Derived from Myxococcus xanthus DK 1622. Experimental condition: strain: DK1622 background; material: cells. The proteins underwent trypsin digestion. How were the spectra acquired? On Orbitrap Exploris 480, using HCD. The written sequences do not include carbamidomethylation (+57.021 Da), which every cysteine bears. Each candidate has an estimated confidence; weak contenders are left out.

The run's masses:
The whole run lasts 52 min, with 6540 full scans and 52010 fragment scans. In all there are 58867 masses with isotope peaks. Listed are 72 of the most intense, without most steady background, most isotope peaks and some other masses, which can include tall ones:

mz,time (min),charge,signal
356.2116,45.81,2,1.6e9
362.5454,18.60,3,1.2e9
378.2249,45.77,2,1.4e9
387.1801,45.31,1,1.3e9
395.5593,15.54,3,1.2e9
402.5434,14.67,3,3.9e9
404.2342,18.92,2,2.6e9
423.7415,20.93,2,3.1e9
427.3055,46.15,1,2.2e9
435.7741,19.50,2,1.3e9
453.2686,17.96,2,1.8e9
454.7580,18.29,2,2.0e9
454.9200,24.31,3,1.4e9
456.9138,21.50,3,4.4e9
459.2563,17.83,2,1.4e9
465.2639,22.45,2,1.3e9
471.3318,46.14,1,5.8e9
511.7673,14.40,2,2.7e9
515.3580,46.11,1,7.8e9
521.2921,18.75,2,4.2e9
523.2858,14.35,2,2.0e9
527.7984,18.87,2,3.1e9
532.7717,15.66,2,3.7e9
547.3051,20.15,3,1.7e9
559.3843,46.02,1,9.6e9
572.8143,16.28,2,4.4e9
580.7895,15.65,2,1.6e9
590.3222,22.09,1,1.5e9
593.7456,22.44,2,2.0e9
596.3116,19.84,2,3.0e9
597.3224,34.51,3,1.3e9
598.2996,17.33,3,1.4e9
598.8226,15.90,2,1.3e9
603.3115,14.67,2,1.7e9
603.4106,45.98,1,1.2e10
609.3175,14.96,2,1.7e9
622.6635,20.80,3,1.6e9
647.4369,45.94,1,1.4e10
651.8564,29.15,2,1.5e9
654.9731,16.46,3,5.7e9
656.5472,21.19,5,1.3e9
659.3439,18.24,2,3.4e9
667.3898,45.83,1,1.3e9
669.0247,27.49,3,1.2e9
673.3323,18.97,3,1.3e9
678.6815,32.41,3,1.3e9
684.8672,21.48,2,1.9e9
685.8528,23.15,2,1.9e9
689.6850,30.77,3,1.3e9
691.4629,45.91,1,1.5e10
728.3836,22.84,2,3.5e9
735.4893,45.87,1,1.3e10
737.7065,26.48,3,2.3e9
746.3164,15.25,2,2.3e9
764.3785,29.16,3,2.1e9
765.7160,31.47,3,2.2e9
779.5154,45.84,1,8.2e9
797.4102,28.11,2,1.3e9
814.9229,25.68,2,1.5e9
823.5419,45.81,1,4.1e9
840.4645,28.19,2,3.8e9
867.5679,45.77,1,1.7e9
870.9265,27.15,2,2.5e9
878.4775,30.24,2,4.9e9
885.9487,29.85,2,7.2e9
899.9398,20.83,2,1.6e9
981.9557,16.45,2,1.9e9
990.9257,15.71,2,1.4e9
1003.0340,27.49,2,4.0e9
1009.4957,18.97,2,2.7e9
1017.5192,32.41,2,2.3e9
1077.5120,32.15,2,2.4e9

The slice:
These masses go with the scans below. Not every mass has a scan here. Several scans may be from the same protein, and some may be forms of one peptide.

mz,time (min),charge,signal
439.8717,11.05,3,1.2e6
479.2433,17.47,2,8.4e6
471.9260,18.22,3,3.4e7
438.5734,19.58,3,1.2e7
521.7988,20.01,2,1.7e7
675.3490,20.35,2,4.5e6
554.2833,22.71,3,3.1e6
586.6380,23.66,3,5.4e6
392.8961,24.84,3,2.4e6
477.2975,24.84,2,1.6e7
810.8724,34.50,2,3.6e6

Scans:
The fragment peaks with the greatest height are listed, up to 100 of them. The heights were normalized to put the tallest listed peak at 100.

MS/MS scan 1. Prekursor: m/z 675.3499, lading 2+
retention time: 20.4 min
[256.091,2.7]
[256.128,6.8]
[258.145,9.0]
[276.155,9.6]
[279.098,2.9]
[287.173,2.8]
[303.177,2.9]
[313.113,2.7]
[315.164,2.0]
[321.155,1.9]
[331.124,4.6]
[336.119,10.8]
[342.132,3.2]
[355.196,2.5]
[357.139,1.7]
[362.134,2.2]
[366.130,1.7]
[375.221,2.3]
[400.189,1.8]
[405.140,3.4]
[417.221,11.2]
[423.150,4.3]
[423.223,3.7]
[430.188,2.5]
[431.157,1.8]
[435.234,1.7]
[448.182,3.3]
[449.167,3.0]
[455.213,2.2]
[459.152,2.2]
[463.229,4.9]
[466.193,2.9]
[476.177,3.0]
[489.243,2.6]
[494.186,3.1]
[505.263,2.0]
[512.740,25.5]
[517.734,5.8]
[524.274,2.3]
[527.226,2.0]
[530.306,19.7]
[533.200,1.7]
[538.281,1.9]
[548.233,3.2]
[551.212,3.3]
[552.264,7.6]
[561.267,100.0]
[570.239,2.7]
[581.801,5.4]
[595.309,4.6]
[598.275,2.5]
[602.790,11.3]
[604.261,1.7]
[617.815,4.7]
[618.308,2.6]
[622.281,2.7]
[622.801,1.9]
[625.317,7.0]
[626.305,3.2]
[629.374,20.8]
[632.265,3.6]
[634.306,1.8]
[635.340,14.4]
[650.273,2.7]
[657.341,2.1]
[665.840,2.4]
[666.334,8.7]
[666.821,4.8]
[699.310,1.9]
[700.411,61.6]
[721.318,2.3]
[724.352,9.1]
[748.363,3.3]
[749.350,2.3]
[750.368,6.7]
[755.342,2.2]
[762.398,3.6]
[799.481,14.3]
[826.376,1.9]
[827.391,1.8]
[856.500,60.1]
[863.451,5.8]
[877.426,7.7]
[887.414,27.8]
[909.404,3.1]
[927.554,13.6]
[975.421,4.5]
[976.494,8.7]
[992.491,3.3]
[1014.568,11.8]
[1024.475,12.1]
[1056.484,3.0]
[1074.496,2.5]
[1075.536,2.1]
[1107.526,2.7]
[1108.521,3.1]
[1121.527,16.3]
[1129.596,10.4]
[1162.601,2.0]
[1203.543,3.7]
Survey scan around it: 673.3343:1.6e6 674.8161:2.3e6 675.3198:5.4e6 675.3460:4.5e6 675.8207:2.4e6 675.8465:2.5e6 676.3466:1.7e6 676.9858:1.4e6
Top candidate: GYDSAGVAVLNQR (90%)
From: Glutamine--fructose-6-phosphate aminotransferase [isomerizing] (glmS, Q1DCI0)
Assigned peaks:
- 303.177: y2
- 417.221: y3
- 530.306: y4
- 629.374: y5
- 700.411: y6
- 799.481: y7
- 856.500: y8
- 1014.568: y10
- 1129.596: y11
- 336.119: b3
- 423.150: b4
- 494.186: b5
- 551.212: b6
- 650.273: b7
- 721.318: b8
- 400.189: y3-NH3
- 405.140: b4-H2O
- 476.177: b5-H2O
- 533.200: b6-H2O
- 632.265: b7-H2O
- 466.193: a5
- 622.281: a7
- 666.334: precursor-H2O 2+
- 666.821: precursor-NH3 2+
- 315.164: internal-SAGV
- 331.124: internal-DSAG
- 366.130: internal-YDS
Likely also present: DLPHYEATFEK (2+), giving y2 276.155, y3 423.223, b4 463.229, y4 524.274, y5 595.309, y6 724.352, b7 826.376, y7 887.414, y8 1024.475, b9 1074.496, y9 1121.527

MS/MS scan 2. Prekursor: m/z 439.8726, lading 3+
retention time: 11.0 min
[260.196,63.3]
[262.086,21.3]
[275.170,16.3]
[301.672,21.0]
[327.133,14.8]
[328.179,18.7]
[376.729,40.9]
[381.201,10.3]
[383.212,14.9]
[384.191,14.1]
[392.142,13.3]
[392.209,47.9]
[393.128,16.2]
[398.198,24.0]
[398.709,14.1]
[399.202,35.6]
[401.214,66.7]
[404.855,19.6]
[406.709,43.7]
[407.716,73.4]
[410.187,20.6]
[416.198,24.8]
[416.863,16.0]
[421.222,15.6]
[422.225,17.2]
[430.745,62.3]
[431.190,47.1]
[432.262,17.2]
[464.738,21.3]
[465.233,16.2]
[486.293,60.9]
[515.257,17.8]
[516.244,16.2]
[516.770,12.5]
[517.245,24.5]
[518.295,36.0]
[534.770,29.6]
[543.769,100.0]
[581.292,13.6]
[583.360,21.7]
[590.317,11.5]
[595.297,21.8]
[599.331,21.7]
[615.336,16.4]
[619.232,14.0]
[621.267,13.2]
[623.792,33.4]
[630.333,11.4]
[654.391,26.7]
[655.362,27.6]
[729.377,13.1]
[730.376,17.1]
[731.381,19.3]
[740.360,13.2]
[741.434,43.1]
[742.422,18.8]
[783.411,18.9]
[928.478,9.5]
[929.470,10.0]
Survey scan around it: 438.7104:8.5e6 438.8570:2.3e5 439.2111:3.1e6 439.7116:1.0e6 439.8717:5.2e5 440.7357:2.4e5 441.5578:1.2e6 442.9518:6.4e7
Top candidate: ACGTSWHSGVAGK (99%)
From: Glutamine--fructose-6-phosphate aminotransferase [isomerizing] (glmS, Q1DCI0)
Assigned peaks:
- 275.170: y3
- 518.295: y6
- 655.362: y7
- 328.179: y7 2+
- 421.222: y8 2+
- 928.478: y9
- 464.738: y9 2+
- 515.257: y10 2+
- 543.769: y11 2+
- 623.792: y12 2+
- 416.198: y12 3+
- 534.770: y11-H2O 2+

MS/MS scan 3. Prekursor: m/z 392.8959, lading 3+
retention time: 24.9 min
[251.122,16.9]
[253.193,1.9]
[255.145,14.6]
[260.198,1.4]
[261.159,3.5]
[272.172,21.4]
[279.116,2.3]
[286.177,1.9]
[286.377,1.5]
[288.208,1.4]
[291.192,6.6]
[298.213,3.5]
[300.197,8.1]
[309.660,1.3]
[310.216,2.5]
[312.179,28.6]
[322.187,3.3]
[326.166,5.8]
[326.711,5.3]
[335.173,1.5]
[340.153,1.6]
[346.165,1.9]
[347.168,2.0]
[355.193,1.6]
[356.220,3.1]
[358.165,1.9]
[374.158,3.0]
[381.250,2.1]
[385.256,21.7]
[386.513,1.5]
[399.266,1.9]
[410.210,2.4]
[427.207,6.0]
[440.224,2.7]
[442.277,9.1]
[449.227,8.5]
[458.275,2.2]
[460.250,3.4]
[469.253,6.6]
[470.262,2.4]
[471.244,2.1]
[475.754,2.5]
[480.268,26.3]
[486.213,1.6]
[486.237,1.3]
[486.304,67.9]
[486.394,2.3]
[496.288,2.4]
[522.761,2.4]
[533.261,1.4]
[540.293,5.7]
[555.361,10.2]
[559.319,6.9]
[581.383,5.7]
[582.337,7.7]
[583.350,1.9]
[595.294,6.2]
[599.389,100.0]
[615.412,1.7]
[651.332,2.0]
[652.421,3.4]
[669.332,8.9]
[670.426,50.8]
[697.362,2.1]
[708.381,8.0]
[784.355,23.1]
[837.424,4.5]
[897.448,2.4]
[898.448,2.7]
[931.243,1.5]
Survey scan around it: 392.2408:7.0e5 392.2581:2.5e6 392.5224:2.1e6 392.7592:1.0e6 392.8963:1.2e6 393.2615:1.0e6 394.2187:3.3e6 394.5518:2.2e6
Top candidate: LILELDPAHR (90%)
From: Cyclic nucleotide-binding domain protein (MXAN_3837, Q1D5Q4)
Assigned peaks:
- 312.179: y2
- 480.268: y4
- 595.294: y5
- 708.381: y6
- 837.424: y7
- 475.754: y8 2+
- 410.210: y7-H2O 2+
Likely also present: LALTIPR (2+), giving y2 272.172, b3 298.213, y3 385.256, y4 486.304, y5 599.389, y6 670.426

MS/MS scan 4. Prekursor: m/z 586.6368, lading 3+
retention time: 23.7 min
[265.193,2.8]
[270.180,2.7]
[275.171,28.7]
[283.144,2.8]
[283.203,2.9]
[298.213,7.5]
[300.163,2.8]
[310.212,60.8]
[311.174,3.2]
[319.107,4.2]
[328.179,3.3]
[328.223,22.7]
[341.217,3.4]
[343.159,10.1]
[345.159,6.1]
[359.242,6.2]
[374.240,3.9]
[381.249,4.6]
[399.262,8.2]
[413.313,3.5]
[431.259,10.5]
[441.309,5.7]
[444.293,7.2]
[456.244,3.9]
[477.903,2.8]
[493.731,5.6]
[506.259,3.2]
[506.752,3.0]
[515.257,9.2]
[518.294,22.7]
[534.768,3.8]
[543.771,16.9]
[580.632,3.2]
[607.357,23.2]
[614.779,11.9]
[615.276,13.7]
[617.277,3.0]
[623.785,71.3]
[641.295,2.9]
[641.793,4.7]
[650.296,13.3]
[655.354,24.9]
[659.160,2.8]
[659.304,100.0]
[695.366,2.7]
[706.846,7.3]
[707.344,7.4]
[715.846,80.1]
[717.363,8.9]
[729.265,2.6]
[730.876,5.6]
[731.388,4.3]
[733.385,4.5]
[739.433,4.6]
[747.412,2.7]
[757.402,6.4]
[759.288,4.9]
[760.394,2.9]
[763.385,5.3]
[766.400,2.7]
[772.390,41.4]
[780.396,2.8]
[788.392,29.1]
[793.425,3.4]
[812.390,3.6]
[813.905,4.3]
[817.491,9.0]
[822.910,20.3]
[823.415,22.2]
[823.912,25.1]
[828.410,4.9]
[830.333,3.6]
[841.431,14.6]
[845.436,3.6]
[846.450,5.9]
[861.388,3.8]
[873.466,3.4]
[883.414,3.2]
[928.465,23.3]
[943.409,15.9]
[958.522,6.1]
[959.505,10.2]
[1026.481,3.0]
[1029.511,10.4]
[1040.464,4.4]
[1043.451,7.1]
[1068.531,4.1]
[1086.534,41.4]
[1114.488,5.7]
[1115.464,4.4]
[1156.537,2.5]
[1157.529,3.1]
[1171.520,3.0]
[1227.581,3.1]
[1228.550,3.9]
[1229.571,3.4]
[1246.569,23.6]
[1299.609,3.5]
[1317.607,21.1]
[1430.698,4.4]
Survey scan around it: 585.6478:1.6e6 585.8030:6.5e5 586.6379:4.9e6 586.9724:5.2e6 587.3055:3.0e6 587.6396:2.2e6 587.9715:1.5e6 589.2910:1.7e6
Against scan 2, the neutral mass is about 440.29 Da heavier. Shared peaks include scan 2's y3, y6, y7, y7 2+, y9, y10 2+, y11 2+ and y12 2+.
Top candidate: ITILACGTSWHSGVAGK (99%)
From: Glutamine--fructose-6-phosphate aminotransferase [isomerizing] (glmS, Q1DCI0)
Assigned peaks:
- 275.171: y3
- 374.240: y4
- 431.259: y5
- 518.294: y6
- 655.354: y7
- 328.179: y7 2+
- 841.431: y8
- 928.465: y9
- 1029.511: y10
- 515.257: y10 2+
- 1086.534: y11
- 543.771: y11 2+
- 1246.569: y12
- 623.785: y12 2+
- 1317.607: y13
- 659.304: y13 2+
- 1430.698: y14
- 715.846: y14 2+
- 772.390: y15 2+
- 822.910: y16 2+
- 328.223: b3
- 441.309: b4
- 823.415: y8-H2O
- 506.259: y10-H2O 2+
- 506.752: y10-NH3 2+
- 1068.531: y11-H2O
- 534.768: y11-H2O 2+
- 1228.550: y12-H2O
- 614.779: y12-H2O 2+
- 615.276: y12-NH3 2+
- 650.296: y13-H2O 2+
- 706.846: y14-H2O 2+
- 763.385: y15-H2O 2+
- 813.905: y16-H2O 2+
- 310.212: b3-H2O
- 413.313: a4
- 580.632: precursor-H2O 3+
- 298.213: internal-ILA
- 319.107: internal-CGT
- 345.159: internal-LAC
- 399.262: internal-TILA
- 707.344: y14-H2O 2+ isotope

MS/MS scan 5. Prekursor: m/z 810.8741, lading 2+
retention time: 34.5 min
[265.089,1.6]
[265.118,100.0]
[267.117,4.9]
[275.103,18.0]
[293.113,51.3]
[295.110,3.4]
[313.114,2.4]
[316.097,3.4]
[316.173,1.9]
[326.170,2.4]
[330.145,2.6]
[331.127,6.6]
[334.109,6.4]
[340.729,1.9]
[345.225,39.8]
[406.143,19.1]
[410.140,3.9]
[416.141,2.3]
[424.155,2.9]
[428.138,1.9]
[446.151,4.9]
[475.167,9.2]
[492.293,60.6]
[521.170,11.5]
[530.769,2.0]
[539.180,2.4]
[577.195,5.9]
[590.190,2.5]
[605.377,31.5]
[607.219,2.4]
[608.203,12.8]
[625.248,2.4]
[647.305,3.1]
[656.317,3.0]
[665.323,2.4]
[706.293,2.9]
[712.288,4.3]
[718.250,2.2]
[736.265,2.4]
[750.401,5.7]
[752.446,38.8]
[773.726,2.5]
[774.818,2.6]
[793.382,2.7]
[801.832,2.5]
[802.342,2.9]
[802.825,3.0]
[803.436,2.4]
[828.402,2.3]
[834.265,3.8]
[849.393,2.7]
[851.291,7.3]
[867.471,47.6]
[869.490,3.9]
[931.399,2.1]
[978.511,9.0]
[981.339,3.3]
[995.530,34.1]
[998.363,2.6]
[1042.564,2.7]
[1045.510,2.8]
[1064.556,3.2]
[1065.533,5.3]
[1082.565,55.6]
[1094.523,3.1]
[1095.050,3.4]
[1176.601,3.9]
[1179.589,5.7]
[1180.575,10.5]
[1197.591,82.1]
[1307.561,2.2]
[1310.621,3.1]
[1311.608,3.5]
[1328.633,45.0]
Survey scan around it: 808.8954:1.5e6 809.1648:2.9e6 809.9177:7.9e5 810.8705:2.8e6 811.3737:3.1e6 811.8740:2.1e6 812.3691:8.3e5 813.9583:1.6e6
Top candidate: EYMDSQDFLFLGR (99%)
From: Glutamine--fructose-6-phosphate aminotransferase [isomerizing] (glmS, Q1DCI0)
Assigned peaks:
- 345.225: y3
- 492.293: y4
- 605.377: y5
- 752.446: y6
- 867.471: y7
- 995.530: y8
- 1082.565: y9
- 1197.591: y10
- 1328.633: y11
- 293.113: b2
- 424.155: b3
- 539.180: b4
- 978.511: y8-NH3
- 1064.556: y9-H2O
- 1065.533: y9-NH3
- 1179.589: y10-H2O
- 1310.621: y11-H2O
- 1311.608: y11-NH3
- 275.103: b2-H2O
- 406.143: b3-H2O
- 521.170: b4-H2O
- 608.203: b5-H2O
- 736.265: b6-H2O
- 851.291: b7-H2O
- 998.363: b8-H2O
- 265.118: a2
- 267.117: internal-YM-CO
- 295.110: internal-YM
- 313.114: internal-DSQ-H2O
- 316.097: internal-MDS-H2O
- 331.127: internal-DSQ
- 334.109: internal-MDS
- 410.140: internal-YMD
- 446.151: internal-DSQD

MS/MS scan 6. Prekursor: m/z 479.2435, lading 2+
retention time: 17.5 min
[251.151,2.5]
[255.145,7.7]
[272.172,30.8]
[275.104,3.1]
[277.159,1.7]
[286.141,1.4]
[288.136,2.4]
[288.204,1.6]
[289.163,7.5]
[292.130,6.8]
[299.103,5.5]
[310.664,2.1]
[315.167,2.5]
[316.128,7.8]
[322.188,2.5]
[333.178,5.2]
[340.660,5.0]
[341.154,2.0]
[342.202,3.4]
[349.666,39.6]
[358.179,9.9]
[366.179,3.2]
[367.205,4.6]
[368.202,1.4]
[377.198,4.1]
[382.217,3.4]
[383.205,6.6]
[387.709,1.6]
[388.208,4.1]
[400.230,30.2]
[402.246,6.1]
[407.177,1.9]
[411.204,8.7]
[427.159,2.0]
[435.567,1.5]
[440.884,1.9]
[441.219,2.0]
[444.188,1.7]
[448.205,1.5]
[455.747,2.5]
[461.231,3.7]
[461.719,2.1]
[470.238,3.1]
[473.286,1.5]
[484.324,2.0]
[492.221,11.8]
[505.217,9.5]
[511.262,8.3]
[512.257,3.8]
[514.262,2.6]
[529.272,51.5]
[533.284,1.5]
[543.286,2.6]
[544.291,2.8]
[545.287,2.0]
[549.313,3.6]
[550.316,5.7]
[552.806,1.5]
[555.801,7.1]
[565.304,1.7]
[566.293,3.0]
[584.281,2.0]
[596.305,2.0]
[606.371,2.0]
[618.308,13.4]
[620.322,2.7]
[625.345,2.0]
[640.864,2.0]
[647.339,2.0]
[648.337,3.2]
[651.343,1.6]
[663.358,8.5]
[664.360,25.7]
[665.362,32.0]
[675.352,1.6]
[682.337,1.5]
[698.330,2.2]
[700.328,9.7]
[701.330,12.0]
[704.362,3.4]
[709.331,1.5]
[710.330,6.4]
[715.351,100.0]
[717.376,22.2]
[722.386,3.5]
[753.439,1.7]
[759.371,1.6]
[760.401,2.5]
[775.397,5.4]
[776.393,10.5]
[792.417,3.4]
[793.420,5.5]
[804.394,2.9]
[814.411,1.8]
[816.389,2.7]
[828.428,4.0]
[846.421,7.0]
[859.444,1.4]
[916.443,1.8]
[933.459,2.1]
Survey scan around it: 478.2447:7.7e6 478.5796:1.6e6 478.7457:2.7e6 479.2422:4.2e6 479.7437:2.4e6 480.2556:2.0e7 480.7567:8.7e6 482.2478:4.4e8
Top candidate: EIWEQPR (99%)
From: Glutamine--fructose-6-phosphate aminotransferase [isomerizing] (glmS, Q1DCI0)
Assigned peaks:
- 272.172: y2
- 400.230: y3
- 529.272: y4
- 715.351: y5
- 358.179: y5 2+
- 828.428: y6
- 255.145: y2-NH3
- 382.217: y3-H2O
- 383.205: y3-NH3
- 511.262: y4-H2O
- 698.330: y5-NH3
- 349.666: y5-NH3 2+
- 411.204: b3-H2O
- 470.238: precursor-H2O 2+
- 288.136: internal-WE-CO
- 316.128: internal-WE
- 444.188: internal-WEQ
Likely also present: YQNFIGGR (2+), giving y3 289.163, b2 292.130, y4 402.246, y5 549.313, y6 663.358

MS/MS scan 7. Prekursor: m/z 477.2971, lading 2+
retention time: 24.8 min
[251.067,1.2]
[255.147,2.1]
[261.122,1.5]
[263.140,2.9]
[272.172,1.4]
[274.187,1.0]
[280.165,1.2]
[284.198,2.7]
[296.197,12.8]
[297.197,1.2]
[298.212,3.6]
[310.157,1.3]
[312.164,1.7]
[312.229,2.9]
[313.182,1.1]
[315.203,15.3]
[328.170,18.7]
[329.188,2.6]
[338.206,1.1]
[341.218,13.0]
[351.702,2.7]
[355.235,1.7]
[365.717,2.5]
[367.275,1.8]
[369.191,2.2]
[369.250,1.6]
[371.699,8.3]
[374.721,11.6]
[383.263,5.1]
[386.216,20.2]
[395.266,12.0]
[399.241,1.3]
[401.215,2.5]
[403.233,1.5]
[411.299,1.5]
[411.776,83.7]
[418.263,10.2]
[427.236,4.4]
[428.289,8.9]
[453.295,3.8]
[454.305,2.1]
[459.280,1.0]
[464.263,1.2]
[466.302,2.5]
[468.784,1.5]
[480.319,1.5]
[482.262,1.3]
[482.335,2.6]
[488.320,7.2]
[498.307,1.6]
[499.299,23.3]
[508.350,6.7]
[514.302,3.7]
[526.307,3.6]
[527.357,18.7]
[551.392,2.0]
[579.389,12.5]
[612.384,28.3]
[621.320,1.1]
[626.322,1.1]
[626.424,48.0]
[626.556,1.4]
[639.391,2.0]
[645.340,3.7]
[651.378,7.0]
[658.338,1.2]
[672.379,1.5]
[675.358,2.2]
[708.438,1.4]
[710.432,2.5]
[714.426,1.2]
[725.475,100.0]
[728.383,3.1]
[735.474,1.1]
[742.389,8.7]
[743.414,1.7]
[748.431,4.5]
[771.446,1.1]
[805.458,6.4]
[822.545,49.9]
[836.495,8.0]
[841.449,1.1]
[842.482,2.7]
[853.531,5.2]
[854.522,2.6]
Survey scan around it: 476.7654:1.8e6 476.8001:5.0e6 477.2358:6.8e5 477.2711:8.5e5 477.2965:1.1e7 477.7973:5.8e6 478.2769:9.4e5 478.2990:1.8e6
Top candidate: MPVVVIAPK (99%)
From: Glutamine--fructose-6-phosphate aminotransferase [isomerizing] (glmS, Q1DCI0)
Assigned peaks:
- 315.203: y3
- 428.289: y4
- 527.357: y5
- 626.424: y6
- 822.545: y8
- 411.776: y8 2+
- 328.170: b3
- 427.236: b4
- 526.307: b5
- 639.391: b6
- 710.432: b7
- 310.157: b3-H2O
- 399.241: a4
- 468.784: precursor-NH3 2+
- 284.198: internal-VIA
- 296.197: internal-PVV
- 298.212: internal-VVV
- 312.229: internal-VVI
- 395.266: internal-PVVV
- 411.299: internal-VVVI
- 508.350: internal-PVVVI
- 579.389: internal-PVVVIA

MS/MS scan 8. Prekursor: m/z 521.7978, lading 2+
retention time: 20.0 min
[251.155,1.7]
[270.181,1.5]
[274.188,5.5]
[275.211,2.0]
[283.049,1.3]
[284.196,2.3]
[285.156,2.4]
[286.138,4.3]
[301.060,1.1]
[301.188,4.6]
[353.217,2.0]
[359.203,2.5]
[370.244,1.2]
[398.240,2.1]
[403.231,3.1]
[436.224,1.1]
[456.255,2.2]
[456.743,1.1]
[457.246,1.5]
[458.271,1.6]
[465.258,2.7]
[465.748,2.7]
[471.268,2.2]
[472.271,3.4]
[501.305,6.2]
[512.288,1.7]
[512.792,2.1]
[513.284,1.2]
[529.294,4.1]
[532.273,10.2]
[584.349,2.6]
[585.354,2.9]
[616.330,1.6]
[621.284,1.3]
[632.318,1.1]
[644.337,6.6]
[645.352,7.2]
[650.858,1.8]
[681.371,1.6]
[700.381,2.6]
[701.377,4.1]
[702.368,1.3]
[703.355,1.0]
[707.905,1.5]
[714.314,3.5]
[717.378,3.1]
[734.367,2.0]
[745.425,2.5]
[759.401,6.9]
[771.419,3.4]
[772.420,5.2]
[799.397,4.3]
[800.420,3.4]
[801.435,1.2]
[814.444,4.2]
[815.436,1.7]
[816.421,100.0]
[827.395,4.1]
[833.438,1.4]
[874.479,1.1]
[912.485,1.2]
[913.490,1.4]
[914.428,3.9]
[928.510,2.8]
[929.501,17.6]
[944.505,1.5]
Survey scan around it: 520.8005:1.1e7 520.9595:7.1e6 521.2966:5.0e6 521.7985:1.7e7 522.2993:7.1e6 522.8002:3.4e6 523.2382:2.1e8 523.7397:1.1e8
Top candidate: IIGNIEEVR (99%)
From: Glutamine--fructose-6-phosphate aminotransferase [isomerizing] (glmS, Q1DCI0)
Assigned peaks:
- 274.188: y2
- 403.231: y3
- 532.273: y4
- 645.352: y5
- 759.401: y6
- 816.421: y7
- 929.501: y8
- 465.258: y8 2+
- 284.196: b3
- 398.240: b4
- 799.397: y7-NH3
- 912.485: y8-NH3
- 456.255: y8-H2O 2+
- 456.743: y8-NH3 2+
- 370.244: a4
- 512.792: precursor-H2O 2+
- 513.284: precursor-NH3 2+
- 285.156: internal-IGN
- 913.490: y8-NH3 isotope
Likely also present: LDGLDAVSPR (2+), giving b3 286.138, y3 359.203, y4 458.271, y6 644.337, y8 814.444

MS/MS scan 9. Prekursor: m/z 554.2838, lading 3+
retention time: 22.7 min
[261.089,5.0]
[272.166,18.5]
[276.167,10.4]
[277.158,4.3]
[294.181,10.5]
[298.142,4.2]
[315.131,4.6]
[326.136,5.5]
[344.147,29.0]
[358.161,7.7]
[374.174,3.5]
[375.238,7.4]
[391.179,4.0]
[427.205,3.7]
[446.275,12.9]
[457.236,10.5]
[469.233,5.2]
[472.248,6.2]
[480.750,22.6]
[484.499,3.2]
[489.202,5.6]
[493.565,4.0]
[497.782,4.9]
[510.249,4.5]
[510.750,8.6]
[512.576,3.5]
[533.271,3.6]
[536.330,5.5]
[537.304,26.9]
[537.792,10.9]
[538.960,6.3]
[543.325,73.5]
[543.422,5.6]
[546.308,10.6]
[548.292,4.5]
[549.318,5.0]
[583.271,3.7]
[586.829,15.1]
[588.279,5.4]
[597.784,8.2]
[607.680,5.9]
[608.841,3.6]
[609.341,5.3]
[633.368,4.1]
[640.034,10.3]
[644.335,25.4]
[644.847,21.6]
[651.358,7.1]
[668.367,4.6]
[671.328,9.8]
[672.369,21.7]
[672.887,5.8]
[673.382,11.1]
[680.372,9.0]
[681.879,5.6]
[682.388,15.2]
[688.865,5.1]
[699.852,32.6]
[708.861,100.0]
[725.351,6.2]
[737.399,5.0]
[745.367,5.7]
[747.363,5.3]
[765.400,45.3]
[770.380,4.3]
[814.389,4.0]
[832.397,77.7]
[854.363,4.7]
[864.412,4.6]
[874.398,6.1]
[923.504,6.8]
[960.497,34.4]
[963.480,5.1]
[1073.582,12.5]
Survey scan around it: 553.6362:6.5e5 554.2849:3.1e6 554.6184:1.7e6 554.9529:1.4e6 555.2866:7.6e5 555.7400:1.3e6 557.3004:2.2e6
Top candidate: MIEDVLKCEPAVTR (99%)
From: Glutamine--fructose-6-phosphate aminotransferase [isomerizing] (glmS, Q1DCI0)
Assigned peaks:
- 276.167: y2
- 375.238: y3
- 446.275: y4
- 543.325: y5
- 272.166: y5 2+
- 672.369: y6
- 832.397: y7
- 960.497: y8
- 480.750: y8 2+
- 1073.582: y9
- 586.829: y10 2+
- 644.335: y11 2+
- 708.861: y12 2+
- 765.400: y13 2+
- 374.174: b3
- 489.202: b4
- 588.279: b5
- 814.389: y7-H2O
- 699.852: y12-H2O 2+
- 298.142: internal-EPA
- 326.136: internal-EDV-H2O
- 344.147: internal-EDV
- 358.161: internal-IED

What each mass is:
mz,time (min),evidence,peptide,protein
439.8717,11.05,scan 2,ACGTSWHSGVAGK,glmS
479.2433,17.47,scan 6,EIWEQPR,glmS
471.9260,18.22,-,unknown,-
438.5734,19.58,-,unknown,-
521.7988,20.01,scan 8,IIGNIEEVR,glmS
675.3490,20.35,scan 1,GYDSAGVAVLNQR,glmS
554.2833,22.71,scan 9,MIEDVLKCEPAVTR,glmS
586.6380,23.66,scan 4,ITILACGTSWHSGVAGK,glmS
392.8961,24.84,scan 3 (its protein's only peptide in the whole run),LILELDPAHR,Cyclic nucleotide-binding domain protein (Q1D5Q4) (rests on one peptide)
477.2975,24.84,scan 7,MPVVVIAPK,glmS
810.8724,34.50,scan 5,EYMDSQDFLFLGR,glmS

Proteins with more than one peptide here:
- Scans 1, 2, 4, 5, 6, 7, 8 and 9: 8 peptides of Glutamine--fructose-6-phosphate aminotransferase [isomerizing] (glmS, Q1DCI0). These scans cover residues 28-40, 255-261, 296-312, 444-457, 461-473, 515-523 and 532-540 of its 611 residues.